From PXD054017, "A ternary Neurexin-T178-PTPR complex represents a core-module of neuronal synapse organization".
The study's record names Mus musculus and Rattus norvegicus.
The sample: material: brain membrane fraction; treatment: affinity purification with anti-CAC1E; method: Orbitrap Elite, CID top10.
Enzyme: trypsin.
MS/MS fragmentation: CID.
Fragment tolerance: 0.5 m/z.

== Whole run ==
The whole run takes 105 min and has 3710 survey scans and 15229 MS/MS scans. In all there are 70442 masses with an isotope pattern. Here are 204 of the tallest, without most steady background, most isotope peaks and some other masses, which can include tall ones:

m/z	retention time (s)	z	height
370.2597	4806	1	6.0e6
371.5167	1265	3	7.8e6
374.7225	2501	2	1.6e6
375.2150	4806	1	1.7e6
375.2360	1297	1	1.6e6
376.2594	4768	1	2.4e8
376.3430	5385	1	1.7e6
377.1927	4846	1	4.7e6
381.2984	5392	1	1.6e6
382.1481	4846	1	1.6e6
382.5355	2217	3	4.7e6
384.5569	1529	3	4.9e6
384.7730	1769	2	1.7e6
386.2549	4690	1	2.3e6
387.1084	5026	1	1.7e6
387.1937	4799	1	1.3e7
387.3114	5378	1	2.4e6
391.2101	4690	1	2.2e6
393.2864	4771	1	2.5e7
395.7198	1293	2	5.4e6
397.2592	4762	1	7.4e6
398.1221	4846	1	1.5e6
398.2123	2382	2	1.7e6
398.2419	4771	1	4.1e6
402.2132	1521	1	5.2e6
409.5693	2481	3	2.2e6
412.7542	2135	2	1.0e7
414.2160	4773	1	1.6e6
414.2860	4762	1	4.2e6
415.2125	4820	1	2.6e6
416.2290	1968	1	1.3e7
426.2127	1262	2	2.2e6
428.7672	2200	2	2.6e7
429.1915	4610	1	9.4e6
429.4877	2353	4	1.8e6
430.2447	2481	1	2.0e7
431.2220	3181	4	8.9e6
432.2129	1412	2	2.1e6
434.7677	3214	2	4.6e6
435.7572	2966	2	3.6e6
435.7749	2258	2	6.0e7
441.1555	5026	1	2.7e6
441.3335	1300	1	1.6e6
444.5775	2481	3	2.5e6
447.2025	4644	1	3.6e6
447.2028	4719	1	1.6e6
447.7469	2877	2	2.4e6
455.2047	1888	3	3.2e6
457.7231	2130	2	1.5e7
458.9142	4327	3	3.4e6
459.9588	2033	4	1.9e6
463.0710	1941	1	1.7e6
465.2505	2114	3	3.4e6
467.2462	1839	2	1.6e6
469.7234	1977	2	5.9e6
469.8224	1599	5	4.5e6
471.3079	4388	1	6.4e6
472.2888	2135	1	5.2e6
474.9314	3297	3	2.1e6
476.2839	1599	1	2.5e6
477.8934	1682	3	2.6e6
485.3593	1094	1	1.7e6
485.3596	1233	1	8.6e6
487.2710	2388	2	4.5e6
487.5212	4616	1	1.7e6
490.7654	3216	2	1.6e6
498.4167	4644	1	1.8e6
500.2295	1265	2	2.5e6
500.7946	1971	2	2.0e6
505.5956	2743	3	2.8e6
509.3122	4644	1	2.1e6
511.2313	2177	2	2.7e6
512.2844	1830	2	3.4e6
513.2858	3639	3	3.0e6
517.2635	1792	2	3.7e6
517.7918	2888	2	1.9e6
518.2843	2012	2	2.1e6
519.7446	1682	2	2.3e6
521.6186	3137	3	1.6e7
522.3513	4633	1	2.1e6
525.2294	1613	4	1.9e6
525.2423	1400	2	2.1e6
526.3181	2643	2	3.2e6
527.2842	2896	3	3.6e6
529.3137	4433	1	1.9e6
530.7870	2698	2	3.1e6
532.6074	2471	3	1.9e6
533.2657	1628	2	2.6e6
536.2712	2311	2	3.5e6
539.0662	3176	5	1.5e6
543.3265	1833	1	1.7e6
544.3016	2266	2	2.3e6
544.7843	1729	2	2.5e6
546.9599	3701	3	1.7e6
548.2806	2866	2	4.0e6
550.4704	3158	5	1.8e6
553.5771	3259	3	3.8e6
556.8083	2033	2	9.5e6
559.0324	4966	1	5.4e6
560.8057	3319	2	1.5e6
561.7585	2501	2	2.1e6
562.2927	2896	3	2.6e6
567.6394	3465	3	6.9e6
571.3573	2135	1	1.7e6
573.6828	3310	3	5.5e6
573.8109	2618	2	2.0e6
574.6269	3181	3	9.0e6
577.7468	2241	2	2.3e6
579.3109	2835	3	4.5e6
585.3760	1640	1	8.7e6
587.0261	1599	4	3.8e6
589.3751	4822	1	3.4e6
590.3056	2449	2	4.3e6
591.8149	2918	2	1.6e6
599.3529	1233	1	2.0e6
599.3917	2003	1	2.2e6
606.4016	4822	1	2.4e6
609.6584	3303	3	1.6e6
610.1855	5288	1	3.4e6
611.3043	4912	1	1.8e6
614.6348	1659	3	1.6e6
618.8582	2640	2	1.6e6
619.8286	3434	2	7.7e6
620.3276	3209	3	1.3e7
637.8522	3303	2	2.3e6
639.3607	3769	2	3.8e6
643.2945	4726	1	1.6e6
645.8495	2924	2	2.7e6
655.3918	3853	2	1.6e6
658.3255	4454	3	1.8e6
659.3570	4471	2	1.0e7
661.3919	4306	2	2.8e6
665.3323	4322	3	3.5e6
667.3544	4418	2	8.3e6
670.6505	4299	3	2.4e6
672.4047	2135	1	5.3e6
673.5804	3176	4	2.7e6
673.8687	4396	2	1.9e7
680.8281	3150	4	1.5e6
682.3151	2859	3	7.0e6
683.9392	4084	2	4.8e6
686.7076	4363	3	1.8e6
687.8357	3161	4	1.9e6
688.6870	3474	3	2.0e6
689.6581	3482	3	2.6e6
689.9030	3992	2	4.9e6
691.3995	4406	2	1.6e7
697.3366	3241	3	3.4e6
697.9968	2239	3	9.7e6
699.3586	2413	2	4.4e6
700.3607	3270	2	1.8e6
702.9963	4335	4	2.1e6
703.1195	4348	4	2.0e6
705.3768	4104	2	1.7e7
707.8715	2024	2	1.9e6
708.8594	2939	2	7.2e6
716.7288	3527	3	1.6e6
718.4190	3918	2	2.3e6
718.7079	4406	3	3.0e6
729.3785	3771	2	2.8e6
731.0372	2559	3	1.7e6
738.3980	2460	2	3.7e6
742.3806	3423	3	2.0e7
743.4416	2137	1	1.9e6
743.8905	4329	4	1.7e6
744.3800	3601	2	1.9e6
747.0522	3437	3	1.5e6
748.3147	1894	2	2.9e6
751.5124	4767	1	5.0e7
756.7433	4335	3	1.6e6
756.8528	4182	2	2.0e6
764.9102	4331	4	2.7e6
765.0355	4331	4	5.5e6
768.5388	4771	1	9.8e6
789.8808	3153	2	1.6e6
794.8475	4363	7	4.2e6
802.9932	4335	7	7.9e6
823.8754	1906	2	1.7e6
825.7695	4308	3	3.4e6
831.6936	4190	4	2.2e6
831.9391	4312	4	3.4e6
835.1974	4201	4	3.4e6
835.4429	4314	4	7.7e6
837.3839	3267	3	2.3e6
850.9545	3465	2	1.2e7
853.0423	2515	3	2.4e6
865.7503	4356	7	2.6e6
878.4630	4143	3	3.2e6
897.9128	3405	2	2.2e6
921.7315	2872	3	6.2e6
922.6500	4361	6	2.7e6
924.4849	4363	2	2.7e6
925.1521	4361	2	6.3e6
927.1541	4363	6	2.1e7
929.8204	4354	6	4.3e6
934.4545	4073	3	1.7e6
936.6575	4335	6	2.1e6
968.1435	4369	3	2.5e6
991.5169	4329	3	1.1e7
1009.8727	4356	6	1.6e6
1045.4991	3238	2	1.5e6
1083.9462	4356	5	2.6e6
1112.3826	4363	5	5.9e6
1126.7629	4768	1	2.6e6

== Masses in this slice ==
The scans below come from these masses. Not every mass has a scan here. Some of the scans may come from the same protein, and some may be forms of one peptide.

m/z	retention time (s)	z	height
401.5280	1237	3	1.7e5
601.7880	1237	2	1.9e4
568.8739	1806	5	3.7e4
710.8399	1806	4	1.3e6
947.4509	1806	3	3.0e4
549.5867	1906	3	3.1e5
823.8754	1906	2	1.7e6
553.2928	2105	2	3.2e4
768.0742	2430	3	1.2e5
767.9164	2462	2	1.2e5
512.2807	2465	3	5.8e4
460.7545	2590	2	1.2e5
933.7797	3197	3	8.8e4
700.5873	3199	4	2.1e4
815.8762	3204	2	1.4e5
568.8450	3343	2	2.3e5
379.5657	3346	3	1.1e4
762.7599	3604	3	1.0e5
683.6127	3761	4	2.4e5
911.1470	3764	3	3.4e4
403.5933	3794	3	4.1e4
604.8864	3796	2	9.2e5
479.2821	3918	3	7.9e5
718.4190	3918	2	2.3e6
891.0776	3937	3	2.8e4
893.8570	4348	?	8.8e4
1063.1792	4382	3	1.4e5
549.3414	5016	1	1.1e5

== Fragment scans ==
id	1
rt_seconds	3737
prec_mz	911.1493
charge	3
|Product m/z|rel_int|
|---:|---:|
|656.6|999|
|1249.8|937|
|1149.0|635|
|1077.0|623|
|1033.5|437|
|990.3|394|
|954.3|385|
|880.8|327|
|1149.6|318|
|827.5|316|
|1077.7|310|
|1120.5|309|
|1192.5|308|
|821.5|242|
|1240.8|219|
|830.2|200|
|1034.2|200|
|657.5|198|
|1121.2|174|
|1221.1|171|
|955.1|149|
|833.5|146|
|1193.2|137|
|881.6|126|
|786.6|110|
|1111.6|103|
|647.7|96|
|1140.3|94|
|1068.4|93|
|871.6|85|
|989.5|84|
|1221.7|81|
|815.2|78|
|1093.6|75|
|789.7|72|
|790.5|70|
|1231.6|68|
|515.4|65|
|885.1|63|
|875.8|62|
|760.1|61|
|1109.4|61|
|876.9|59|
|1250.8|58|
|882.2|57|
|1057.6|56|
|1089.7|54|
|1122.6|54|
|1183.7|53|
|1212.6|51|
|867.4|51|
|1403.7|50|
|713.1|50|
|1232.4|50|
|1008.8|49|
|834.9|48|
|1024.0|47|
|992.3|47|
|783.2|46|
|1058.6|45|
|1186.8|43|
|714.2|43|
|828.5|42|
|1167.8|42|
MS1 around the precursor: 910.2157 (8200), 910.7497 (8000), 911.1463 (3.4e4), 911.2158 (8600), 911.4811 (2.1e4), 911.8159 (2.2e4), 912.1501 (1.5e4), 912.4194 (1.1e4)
Annotation:
  515.4 y5
  656.6 y12++
  713.1 y13++
  786.6 y14++
  830.2 y15++
  880.8 y16++
  954.3 y17++
  989.5 y18++
  1033.5 y19++
  1077.0 y20++
  1120.5 y21++
  1149.0 y22++
  1192.5 y23++
  1221.1 y24++
  833.5 y25+++
  871.6 y16-H2O++
Interpretation: AYGGSGSSSAFTSFLPPRPLVHPLTGK
Chance of being right: 99%
Protein: SH3 and multiple ankyrin repeat domains protein 1 (Shank1, D3YZU1, Mus musculus)

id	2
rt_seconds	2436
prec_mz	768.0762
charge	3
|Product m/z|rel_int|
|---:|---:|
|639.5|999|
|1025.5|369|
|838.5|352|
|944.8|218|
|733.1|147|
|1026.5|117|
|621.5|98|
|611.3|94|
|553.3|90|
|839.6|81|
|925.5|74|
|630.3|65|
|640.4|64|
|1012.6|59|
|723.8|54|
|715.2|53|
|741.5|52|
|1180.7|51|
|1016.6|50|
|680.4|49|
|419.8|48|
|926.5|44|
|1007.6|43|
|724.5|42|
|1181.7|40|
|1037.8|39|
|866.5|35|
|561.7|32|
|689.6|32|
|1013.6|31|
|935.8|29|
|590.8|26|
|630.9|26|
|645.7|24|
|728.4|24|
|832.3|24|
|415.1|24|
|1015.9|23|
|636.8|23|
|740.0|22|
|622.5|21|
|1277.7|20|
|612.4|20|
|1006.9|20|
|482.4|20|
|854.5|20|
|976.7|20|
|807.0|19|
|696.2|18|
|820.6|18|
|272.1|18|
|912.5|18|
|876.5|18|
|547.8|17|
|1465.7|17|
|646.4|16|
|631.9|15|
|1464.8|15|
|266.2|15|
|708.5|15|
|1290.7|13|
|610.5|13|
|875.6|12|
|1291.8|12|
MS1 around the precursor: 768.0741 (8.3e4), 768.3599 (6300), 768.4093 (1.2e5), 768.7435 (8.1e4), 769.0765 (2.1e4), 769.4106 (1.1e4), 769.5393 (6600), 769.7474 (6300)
Annotation:
  272.1 y2
  553.3 y5
  741.5 y7
  838.5 y8
  419.8 y8++
  925.5 y9
  1012.6 y10
  1180.7 y12
  590.8 y12++
  1277.7 y13
  639.5 y13++
  944.8 y19++
  1037.8 y21++
  415.1 b4
  1025.5 b10
  561.7 b11++
  1290.7 b13
  689.6 b14++
  1464.8 b15
  733.1 b15++
  1015.9 b21++
  636.8 b13-H2O++
  680.4 b14-H2O++
  866.5 b18-H2O++
  839.6 y8 13C
  926.5 y9 13C
  1013.6 y10 13C
  1026.5 b10 13C
  1181.7 y12 13C
  1291.8 b13 13C
  1465.7 b15 13C
Interpretation: VEGEPQKGSLPPASSPTSPALPR
Chance of being right: 99%
Protein: SH3 and multiple ankyrin repeat domains protein 1 (Shank1, D3YZU1, Mus musculus)

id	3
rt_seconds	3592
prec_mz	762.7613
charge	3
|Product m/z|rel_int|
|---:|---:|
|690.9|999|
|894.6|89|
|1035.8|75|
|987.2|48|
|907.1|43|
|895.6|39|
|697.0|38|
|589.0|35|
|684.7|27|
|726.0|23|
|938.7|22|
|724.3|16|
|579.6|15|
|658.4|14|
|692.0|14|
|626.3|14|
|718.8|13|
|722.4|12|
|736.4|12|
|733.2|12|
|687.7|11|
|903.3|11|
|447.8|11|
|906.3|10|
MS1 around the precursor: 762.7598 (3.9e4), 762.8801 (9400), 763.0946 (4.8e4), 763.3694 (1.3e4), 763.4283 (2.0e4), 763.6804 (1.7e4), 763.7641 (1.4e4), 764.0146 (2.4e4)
Annotation:
  684.7 y6
  894.6 y8
  938.7 y18++
  987.2 y19++
  1035.8 y20++
  690.9 y20+++
  697.0 b14++
  895.6 y8 13C
Interpretation: SEPPPAGPSEKN(deam)SIPIPTIIIK
Chance of being right: 75%
Protein: SH3 and multiple ankyrin repeat domains protein 1 (Shank1, D3YZU1, Mus musculus), if the peptide is right

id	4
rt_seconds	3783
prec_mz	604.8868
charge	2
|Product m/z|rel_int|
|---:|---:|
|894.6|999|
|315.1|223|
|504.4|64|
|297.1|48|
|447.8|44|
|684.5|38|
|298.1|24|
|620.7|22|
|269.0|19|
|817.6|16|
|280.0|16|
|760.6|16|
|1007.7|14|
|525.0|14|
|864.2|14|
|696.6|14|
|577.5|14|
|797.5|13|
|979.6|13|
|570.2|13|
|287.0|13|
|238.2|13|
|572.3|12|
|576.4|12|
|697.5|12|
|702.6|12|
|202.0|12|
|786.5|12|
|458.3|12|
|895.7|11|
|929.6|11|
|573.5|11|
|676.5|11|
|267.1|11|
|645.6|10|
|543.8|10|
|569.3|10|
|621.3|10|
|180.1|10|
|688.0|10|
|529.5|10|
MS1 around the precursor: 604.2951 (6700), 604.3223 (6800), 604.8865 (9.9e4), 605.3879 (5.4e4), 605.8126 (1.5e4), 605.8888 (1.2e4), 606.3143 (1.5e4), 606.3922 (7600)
Annotation:
  684.5 y6
  894.6 y8
  447.8 y8++
  504.4 y9++
  315.1 b3
  297.1 b3-H2O
  895.7 y8 13C
Interpretation: NSIPIPTIIIK
Chance of being right: 90%
Protein: SH3 and multiple ankyrin repeat domains protein 1 (Shank1, D3YZU1, Mus musculus)

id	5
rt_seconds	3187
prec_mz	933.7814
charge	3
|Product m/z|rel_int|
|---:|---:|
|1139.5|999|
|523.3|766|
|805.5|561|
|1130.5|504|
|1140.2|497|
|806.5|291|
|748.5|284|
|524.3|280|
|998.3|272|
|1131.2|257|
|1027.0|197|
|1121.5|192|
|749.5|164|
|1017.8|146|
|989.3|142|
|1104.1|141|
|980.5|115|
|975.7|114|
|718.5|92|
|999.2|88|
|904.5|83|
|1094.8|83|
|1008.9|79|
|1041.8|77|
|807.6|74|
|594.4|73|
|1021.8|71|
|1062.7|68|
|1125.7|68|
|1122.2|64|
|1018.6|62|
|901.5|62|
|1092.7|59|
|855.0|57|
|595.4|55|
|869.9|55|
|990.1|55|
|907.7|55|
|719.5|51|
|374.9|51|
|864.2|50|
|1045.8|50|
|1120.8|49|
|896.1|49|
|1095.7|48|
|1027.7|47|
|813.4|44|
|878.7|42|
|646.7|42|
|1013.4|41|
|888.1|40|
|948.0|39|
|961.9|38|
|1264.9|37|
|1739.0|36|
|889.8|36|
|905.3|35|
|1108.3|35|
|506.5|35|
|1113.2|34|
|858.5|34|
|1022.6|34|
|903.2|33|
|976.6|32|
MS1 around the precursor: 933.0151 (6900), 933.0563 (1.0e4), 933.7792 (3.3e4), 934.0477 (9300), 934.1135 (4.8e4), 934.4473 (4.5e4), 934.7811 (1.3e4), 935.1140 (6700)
Annotation:
  523.3 y5
  594.4 y6
  748.5 y8
  374.9 y8++
  975.7 y11
  1062.7 y12
  646.7 y15++
  1041.8 y23++
  718.5 b6
  1092.7 b10
  1027.0 b21++
  1139.5 b24++
  901.5 y10-NH3
  1094.8 b23-H2O++
  805.5 y9 or b7
  989.3 b20-H2O++ or y22-H2O++
  998.3 b20++ or y22++
  1017.8 b21-H2O++ or b21-NH3++
  1130.5 b24-H2O++ or b24-NH3++
  524.3 y5 13C
  719.5 b6 13C
  749.5 y8 13C
  976.6 y11 13C
Interpretation: RSTLFLSTDAGDEDGGDSGLGPGAPPGPR
Chance of being right: 90%
Protein: SH3 and multiple ankyrin repeat domains protein 1 (Shank1, D3YZU1, Mus musculus)

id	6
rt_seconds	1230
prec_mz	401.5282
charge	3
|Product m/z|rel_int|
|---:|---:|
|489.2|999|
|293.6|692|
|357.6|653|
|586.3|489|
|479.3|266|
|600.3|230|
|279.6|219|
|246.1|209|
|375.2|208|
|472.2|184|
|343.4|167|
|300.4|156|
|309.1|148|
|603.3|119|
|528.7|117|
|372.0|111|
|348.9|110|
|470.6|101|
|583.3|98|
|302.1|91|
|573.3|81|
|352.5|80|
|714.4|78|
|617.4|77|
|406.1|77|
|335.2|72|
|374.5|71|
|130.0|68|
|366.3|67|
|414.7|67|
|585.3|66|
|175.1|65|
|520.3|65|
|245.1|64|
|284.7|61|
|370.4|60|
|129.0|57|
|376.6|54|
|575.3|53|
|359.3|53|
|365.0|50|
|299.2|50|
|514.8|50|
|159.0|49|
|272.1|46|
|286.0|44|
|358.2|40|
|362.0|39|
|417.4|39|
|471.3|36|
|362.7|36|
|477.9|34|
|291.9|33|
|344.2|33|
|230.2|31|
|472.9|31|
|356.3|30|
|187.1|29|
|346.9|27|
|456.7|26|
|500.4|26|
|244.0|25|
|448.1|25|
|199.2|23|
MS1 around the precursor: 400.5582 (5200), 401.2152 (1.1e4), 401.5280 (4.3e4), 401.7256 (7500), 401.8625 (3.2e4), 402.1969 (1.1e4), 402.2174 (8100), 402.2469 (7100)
Annotation:
  175.1 y1
  246.1 y2
  375.2 y3
  489.2 y4
  617.4 y5
  309.1 y5++
  586.3 b5
  293.6 b5++
  714.4 b6
  357.6 b6++
  479.3 b8++
  472.2 y4-NH3
  600.3 y5-NH3
  348.9 b6-H2O++
  159.0 imm(W)
Interpretation: REGGWQNEAR
Chance of being right: 99%
Protein: SH3 and multiple ankyrin repeat domains protein 1 (Shank1, D3YZU1, Mus musculus)

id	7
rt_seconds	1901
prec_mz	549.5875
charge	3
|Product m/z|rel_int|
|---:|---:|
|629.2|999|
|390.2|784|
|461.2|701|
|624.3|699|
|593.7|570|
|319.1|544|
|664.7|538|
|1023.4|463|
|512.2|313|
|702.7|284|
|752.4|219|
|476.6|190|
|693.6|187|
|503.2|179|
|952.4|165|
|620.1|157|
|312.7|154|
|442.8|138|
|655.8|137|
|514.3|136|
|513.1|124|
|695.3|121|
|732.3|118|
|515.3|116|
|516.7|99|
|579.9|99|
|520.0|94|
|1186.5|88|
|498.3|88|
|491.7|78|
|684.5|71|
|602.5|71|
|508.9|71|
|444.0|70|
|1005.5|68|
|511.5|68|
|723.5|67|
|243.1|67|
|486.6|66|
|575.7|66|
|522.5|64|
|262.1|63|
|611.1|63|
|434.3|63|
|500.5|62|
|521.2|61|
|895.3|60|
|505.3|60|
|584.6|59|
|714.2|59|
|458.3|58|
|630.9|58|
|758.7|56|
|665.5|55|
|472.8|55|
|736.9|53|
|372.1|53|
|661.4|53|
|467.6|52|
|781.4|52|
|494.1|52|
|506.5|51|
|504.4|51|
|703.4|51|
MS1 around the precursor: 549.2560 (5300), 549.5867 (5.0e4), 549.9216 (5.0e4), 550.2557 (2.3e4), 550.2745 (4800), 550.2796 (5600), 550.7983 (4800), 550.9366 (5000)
Annotation:
  262.1 y2
  319.1 y3
  390.2 y4
  461.2 y5
  624.3 y6
  312.7 y6++
  695.3 y7
  752.4 y8
  458.3 y9++
  486.6 y10++
  630.9 y14++
  702.7 y16++
  243.1 b2
  732.3 b9
  895.3 b10
  952.4 b11
  476.6 b11++
  1023.4 b12
  512.2 b12++
  1186.5 b13
  593.7 b13++
  629.2 b14++
  664.7 b15++
  736.9 b17++
  372.1 y4-H2O
  620.1 b14-H2O++
  655.8 b15-H2O++
  503.2 a6 or b12-H2O++
Interpretation: LESGGSSGGYGAYAAGSR
Chance of being right: 99%
Protein: SH3 and multiple ankyrin repeat domains protein 1 (Shank1, D3YZU1, Mus musculus)

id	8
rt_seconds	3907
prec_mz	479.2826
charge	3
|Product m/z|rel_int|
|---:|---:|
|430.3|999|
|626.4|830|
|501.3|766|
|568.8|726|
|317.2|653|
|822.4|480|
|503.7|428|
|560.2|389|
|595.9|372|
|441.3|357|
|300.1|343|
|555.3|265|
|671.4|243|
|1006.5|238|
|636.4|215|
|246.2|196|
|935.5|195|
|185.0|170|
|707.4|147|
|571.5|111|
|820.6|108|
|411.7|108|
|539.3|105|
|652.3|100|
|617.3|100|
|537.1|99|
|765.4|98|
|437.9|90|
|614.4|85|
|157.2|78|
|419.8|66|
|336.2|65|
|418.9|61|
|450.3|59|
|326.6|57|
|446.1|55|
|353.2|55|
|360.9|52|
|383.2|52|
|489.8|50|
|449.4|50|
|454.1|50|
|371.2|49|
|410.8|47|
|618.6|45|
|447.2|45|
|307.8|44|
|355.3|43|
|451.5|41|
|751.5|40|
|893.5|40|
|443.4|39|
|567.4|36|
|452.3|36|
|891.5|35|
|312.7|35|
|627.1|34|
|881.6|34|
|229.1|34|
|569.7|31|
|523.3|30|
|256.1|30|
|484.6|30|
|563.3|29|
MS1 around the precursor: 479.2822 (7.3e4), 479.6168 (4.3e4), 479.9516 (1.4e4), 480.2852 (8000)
Annotation:
  246.2 y2
  317.2 y3
  430.3 y4
  501.3 y5
  614.4 y6
  307.8 y6++
  671.4 y7
  336.2 y7++
  881.6 y9
  441.3 y9++
  568.8 y12++
  626.4 y13++
  185.0 b2
  300.1 b3
  555.3 b6
  652.3 b7
  326.6 b7++
  765.4 b8
  383.2 b8++
  822.4 b9
  411.7 b9++
  935.5 b10
  1006.5 b11
  503.7 b11++
  560.2 b12++
  595.9 b13++
  229.1 y2-NH3
  617.3 y13-H2O++
Interpretation: ALDPASPLGLALAAR
Chance of being right: 99%
Protein: SH3 and multiple ankyrin repeat domains protein 1 (Shank1, D3YZU1, Mus musculus)

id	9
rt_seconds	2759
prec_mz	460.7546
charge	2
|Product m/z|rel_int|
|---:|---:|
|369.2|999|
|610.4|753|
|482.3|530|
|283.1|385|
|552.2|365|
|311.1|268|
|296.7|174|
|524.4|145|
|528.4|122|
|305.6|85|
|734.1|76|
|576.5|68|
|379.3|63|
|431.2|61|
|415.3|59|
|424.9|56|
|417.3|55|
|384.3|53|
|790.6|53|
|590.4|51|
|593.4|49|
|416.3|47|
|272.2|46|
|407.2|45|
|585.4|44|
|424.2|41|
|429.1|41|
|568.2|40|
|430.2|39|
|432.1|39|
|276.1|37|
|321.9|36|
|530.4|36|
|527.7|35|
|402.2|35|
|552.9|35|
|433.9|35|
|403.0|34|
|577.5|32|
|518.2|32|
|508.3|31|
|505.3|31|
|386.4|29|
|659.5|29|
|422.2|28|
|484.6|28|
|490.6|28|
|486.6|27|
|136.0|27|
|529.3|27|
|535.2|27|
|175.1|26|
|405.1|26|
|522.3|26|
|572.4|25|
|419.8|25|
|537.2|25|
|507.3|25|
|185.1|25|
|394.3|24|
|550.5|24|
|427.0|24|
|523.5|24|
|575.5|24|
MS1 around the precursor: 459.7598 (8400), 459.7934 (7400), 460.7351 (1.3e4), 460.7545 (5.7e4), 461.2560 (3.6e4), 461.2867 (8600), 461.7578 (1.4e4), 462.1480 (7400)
Annotation:
  175.1 y1
  272.2 y2
  369.2 y3
  482.3 y4
  610.4 y5
  305.6 y5++
  311.1 b2
  552.2 b4
  422.2 b3-NH3
  535.2 b4-NH3
  283.1 a2
  524.4 a4
Interpretation: YFQLPPR
Chance of being right: 99%
Protein: SH3 and multiple ankyrin repeat domains protein 1 (Shank1, D3YZU1, Mus musculus)

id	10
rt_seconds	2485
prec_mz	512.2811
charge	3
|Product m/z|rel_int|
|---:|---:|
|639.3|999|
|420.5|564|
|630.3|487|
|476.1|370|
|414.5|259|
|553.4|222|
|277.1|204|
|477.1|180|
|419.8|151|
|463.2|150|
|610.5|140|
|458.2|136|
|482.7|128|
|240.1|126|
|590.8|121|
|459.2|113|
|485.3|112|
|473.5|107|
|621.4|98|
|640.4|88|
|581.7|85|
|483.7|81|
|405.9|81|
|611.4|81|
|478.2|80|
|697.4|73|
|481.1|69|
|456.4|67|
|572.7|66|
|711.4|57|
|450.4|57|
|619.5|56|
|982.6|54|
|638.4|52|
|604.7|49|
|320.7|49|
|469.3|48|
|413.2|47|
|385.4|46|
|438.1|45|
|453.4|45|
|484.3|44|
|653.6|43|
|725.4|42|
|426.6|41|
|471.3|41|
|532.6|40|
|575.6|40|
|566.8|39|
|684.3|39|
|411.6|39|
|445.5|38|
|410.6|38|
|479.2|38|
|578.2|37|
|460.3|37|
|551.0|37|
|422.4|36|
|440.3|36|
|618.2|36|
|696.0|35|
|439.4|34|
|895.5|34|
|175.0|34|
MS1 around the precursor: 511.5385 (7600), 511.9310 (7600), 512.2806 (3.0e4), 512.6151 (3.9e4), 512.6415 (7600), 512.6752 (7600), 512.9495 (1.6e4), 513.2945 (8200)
Against scan 2, this peptide measures about 767.39 Da lighter. Recurring here: scan 2's y5, y8++, y12++ and y13++. Shifted by that mass: that scan's b15 to 697.4 (b8 here).
Annotation:
  175.0 y1
  385.4 y3
  456.4 y4
  553.4 y5
  277.1 y5++
  419.8 y8++
  463.2 y9++
  590.8 y12++
  639.3 y13++
  696.0 y14++
  610.5 b7
  697.4 b8
  895.5 b10
  982.6 b11
  630.3 y13-H2O++
  240.1 b3-H2O
  482.7 b11-H2O++
Interpretation: GSLPPASSPTSPALPR
Chance of being right: 99%
Protein: SH3 and multiple ankyrin repeat domains protein 1 (Shank1, D3YZU1, Mus musculus)

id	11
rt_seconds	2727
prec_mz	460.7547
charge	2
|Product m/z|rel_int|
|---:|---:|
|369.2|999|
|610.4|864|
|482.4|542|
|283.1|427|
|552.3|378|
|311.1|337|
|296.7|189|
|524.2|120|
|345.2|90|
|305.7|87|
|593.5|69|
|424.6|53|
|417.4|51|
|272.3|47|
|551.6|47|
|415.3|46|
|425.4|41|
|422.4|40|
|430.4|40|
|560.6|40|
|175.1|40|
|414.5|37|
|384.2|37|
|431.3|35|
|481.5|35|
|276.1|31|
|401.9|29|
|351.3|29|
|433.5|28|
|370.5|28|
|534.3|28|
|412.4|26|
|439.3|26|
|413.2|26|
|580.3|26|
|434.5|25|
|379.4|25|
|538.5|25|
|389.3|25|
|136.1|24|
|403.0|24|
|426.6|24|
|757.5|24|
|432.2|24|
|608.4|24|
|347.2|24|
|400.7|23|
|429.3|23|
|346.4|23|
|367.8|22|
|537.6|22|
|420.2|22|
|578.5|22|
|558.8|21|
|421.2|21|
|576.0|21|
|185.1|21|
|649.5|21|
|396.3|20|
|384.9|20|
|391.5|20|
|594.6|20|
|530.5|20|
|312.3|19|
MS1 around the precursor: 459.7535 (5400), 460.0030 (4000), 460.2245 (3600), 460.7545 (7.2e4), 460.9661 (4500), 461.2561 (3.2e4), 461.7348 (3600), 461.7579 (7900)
Same precursor as scan 9. The peaks in common include that scan's b2, b4, y1, y2, y3, y4, y5 and y5++.
Annotation:
  175.1 y1
  272.3 y2
  369.2 y3
  482.4 y4
  610.4 y5
  305.7 y5++
  757.5 y6
  311.1 b2
  552.3 b4
  534.3 b4-H2O
  283.1 a2
  524.2 a4
Interpretation: YFQLPPR
Chance of being right: 99%
Protein: SH3 and multiple ankyrin repeat domains protein 1 (Shank1, D3YZU1, Mus musculus)

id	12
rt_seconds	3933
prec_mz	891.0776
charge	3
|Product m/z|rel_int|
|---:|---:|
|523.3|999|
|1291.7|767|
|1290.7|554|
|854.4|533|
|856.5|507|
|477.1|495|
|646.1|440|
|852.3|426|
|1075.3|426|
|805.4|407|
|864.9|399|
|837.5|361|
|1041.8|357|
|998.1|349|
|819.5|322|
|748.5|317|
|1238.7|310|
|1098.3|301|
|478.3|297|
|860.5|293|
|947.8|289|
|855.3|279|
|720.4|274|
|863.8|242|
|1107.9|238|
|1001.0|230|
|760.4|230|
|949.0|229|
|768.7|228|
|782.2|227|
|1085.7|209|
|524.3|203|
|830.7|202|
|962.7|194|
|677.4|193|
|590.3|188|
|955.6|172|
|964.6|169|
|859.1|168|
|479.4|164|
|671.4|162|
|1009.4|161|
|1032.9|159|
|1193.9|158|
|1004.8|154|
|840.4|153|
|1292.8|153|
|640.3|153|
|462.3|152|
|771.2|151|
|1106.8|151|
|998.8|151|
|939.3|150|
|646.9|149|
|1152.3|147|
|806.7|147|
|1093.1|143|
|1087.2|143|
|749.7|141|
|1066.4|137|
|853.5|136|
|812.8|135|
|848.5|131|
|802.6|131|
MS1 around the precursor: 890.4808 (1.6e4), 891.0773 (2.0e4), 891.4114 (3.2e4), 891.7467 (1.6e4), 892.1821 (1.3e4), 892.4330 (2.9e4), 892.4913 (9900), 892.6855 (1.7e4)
Annotation:
  523.3 y5
  748.5 y8
  805.4 y9
  1291.7 y15
  646.1 y15++
  768.7 y17++
  854.4 y19++
  947.8 y21++
  998.1 y22++
  1041.8 y23++
  1098.3 y24++
  477.1 b4
  590.3 b5
  677.4 b6
  964.6 b9
  962.7 b20++
  1075.3 b23++
  524.3 y5 13C
  749.7 y8 13C
  1292.8 y15 13C
Interpretation: (fo)-STLFLSTDAGDEDGGDSGLGPGAPPGPR
Chance of being right: 35%
Protein: SH3 and multiple ankyrin repeat domains protein 1 (Shank1, D3YZU1, Mus musculus), if the peptide is right

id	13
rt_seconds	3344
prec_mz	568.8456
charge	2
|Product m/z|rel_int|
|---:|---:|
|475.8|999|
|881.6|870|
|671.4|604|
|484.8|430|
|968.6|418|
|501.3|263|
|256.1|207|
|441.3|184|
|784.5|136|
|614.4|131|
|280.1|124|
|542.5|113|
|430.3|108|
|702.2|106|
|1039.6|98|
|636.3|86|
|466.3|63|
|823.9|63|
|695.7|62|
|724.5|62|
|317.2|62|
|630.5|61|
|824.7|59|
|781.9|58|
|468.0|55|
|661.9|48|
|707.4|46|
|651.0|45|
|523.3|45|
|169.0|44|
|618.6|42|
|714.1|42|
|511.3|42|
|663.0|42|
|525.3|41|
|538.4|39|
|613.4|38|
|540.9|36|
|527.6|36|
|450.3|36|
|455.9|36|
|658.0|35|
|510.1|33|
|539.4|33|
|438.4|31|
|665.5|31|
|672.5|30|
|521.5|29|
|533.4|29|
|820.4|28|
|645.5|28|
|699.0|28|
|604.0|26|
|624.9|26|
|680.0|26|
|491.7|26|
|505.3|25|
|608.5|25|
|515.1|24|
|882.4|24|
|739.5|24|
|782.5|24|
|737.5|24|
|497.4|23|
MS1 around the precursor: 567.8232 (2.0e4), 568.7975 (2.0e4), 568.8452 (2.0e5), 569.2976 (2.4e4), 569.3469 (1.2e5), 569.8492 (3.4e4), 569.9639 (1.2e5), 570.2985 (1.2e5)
Against scan 8, the neutral mass is about 299.15 Da lighter. Shared peaks include that scan's y3, y4, y5, y6, y7, y9 and y9++. Shifted by that mass: scan 8's b6 to 256.1 (b3 here), b8 to 466.3 (b5 here), b9 to 523.3 (b6 here), b10 to 636.3 (b7 here), b11 to 707.4 (b8 here).
Annotation:
  317.2 y3
  430.3 y4
  501.3 y5
  614.4 y6
  671.4 y7
  784.5 y8
  881.6 y9
  441.3 y9++
  968.6 y10
  484.8 y10++
  1039.6 y11
  256.1 b3
  466.3 b5
  523.3 b6
  636.3 b7
  707.4 b8
  820.4 b9
  475.8 y10-H2O++
  505.3 b6-H2O
  438.4 a5
  672.5 y7 13C
  882.4 y9 13C
Interpretation: PASPLGLALAAR
Chance of being right: 99%
Protein: SH3 and multiple ankyrin repeat domains protein 1 (Shank1, D3YZU1, Mus musculus)

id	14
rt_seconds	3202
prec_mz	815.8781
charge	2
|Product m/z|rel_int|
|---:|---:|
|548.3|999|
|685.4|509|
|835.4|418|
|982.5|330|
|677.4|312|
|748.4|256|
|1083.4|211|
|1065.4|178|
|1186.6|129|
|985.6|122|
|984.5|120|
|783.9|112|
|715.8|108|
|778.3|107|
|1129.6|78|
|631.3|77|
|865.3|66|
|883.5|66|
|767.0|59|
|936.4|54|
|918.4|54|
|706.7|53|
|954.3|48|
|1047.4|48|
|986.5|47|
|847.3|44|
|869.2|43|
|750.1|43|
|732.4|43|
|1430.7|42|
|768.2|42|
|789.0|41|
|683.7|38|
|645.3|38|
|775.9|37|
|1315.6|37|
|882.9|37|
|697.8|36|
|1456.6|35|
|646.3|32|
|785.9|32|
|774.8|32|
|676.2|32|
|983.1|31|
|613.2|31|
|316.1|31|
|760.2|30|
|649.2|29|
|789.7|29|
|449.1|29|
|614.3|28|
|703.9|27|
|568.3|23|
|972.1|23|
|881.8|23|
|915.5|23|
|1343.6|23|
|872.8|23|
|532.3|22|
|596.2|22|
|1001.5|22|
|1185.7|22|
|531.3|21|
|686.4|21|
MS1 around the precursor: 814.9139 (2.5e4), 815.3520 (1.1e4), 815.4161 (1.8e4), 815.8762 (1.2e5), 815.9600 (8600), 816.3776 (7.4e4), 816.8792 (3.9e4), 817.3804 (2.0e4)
Annotation:
  548.3 y4
  677.4 y5
  748.4 y6
  835.4 y7
  982.5 y8
  1129.6 y9
  1186.6 y10
  1430.7 y12
  715.8 y12++
  316.1 b3
  649.2 b6
  883.5 b8
  954.3 b9
  1083.4 b10
  1343.6 b12
  1456.6 b13
  531.3 y4-NH3
  631.3 b6-H2O
  778.3 b7-H2O
  865.3 b8-H2O
  936.4 b9-H2O
  1065.4 b10-H2O
Interpretation: SIDEGM(ox)FSAEPYLR
Chance of being right: 99%
Protein: SH3 and multiple ankyrin repeat domains protein 1 (Shank1, D3YZU1, Mus musculus)

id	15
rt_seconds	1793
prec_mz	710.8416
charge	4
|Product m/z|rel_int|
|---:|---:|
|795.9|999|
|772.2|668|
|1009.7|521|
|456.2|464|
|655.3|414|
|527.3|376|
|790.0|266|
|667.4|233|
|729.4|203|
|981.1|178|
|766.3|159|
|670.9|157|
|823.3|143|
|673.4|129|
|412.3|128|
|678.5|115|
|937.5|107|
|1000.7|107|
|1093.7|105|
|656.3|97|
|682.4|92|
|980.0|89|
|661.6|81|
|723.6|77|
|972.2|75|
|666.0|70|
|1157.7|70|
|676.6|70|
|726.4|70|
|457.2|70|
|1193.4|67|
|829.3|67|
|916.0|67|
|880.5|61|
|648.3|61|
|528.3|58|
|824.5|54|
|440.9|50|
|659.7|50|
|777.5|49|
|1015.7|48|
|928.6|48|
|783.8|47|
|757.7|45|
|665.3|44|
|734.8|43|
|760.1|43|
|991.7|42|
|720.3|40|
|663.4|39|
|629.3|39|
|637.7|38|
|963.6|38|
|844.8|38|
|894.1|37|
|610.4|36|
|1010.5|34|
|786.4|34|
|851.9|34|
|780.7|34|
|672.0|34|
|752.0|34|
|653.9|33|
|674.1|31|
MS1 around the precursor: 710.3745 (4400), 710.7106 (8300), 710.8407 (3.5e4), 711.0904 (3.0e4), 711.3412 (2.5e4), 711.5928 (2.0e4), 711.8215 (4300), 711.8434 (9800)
Annotation:
  456.2 y4
  527.3 y5
  655.3 y6
  726.4 y7
  823.3 y8
  412.3 y8++
  880.5 y9
  937.5 b22++
  981.1 b23++
  1009.7 b24++
  673.4 b24+++
  1093.7 b26++
  729.4 b26+++
  772.2 b27+++
  795.9 b28+++
  1000.7 b24-H2O++
  457.2 y4 13C
  528.3 y5 13C
  656.3 y6 13C
  824.5 y8 13C
Interpretation: GGGPSPTSGAPSPSHHSSSGGSSGPAQAPALR
Chance of being right: 90%
Protein: SH3 and multiple ankyrin repeat domains protein 1 (Shank1, D3YZU1, Mus musculus)

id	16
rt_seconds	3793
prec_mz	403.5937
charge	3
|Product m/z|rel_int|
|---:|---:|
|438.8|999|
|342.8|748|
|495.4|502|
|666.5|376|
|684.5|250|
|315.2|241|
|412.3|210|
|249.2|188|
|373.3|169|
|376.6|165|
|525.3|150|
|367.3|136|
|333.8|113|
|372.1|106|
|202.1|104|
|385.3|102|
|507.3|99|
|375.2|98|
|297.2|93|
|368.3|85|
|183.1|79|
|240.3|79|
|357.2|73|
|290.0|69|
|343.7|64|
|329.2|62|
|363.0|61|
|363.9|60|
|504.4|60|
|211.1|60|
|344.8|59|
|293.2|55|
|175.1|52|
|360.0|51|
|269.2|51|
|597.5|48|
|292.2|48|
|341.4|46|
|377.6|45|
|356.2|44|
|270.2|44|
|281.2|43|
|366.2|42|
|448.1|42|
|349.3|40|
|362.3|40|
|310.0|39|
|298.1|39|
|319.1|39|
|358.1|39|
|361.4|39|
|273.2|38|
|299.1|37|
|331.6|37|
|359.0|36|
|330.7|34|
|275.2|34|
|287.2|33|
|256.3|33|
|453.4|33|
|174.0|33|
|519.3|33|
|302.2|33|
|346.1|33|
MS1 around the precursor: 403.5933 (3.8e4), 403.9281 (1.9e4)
Same neutral mass as scan 4, at another charge and at about the same time. Shared peaks include scan 4's b3, y6 and y9++.
Annotation:
  373.3 y3
  684.5 y6
  342.8 y6++
  504.4 y9++
  202.1 b2
  315.2 b3
  412.3 b4
  525.3 b5
  333.8 y6-H2O++
  438.8 y8-H2O++
  495.4 y9-H2O++
  297.2 b3-H2O
  507.3 b5-H2O
  287.2 a3
Interpretation: NSIPIPTIIIK
Chance of being right: 98%
Protein: SH3 and multiple ankyrin repeat domains protein 1 (Shank1, D3YZU1, Mus musculus)

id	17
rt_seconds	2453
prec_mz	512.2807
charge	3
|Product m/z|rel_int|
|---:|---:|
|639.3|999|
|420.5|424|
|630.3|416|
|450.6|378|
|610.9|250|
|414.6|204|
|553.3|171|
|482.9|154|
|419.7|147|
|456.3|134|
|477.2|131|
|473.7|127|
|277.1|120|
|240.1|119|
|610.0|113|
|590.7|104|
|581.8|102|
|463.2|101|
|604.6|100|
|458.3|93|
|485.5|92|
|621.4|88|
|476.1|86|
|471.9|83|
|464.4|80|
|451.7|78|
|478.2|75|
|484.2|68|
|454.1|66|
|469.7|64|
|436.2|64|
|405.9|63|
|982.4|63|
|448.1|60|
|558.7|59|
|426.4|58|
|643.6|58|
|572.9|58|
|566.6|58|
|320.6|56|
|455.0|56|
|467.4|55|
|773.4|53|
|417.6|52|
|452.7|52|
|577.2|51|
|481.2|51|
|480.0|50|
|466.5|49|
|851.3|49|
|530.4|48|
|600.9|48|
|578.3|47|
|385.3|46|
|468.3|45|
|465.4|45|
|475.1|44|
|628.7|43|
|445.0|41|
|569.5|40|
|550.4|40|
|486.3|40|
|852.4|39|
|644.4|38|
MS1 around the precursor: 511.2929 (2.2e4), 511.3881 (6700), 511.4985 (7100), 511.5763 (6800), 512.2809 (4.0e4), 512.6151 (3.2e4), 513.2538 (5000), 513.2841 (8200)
Same precursor as scan 10. Recurring here: scan 10's y3, y4, y5, y5++, y8++, y9++, y12++ and y13++.
Annotation:
  385.3 y3
  456.3 y4
  553.3 y5
  277.1 y5++
  419.7 y8++
  463.2 y9++
  590.7 y12++
  639.3 y13++
  982.4 b11
  581.8 y12-H2O++
  630.3 y13-H2O++
  240.1 b3-H2O
  482.9 b11-H2O++
Interpretation: GSLPPASSPTSPALPR
Chance of being right: 99%
Protein: SH3 and multiple ankyrin repeat domains protein 1 (Shank1, D3YZU1, Mus musculus)

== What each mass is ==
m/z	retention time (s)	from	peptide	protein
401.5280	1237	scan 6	REGGWQNEAR	Shank1
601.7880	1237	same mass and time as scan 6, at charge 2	REGGWQNEAR	Shank1
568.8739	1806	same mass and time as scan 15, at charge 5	GGGPSPTSGAPSPSHHSSSGGSSGPAQAPALR	Shank1
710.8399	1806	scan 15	GGGPSPTSGAPSPSHHSSSGGSSGPAQAPALR	Shank1
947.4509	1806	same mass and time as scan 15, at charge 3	GGGPSPTSGAPSPSHHSSSGGSSGPAQAPALR	Shank1
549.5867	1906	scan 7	LESGGSSGGYGAYAAGSR	Shank1
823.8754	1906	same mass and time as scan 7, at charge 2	LESGGSSGGYGAYAAGSR	Shank1
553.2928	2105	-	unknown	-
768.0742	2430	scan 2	VEGEPQKGSLPPASSPTSPALPR	Shank1
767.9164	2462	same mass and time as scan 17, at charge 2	GSLPPASSPTSPALPR	Shank1
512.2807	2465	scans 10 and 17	GSLPPASSPTSPALPR	Shank1
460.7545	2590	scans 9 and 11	YFQLPPR	Shank1
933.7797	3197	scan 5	RSTLFLSTDAGDEDGGDSGLGPGAPPGPR	Shank1
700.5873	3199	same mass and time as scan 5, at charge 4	RSTLFLSTDAGDEDGGDSGLGPGAPPGPR	Shank1
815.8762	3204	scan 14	SIDEGM(ox)FSAEPYLR	Shank1
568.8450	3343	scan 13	PASPLGLALAAR	Shank1
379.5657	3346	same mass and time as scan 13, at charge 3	PASPLGLALAAR	Shank1
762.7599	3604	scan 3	SEPPPAGPSEKN(deam)SIPIPTIIIK (uncertain)	Shank1, if the peptide is right
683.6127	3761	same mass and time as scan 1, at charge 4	AYGGSGSSSAFTSFLPPRPLVHPLTGK	Shank1
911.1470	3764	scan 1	AYGGSGSSSAFTSFLPPRPLVHPLTGK	Shank1
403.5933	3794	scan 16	NSIPIPTIIIK	Shank1
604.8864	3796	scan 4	NSIPIPTIIIK	Shank1
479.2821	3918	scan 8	ALDPASPLGLALAAR	Shank1
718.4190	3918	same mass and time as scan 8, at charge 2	ALDPASPLGLALAAR	Shank1
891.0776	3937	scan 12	(fo)-STLFLSTDAGDEDGGDSGLGPGAPPGPR (only a guess)	Shank1, if the peptide is right
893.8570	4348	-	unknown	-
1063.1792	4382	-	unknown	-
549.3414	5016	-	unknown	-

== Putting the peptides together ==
- Scans 1, 2, 4, 5, 6, 7, 8, 9, 10, 11, 13, 14, 15, 16 and 17: 12 peptides of SH3 and multiple ankyrin repeat domains protein 1 (Shank1, D3YZU1, Mus musculus). These scans cover residues 1060-1098, 1124-1146, 1158-1168, 1246-1255, 1257-1285 and 1291-1364 of its 2167 residues. Scans 3 and 12 may belong here too.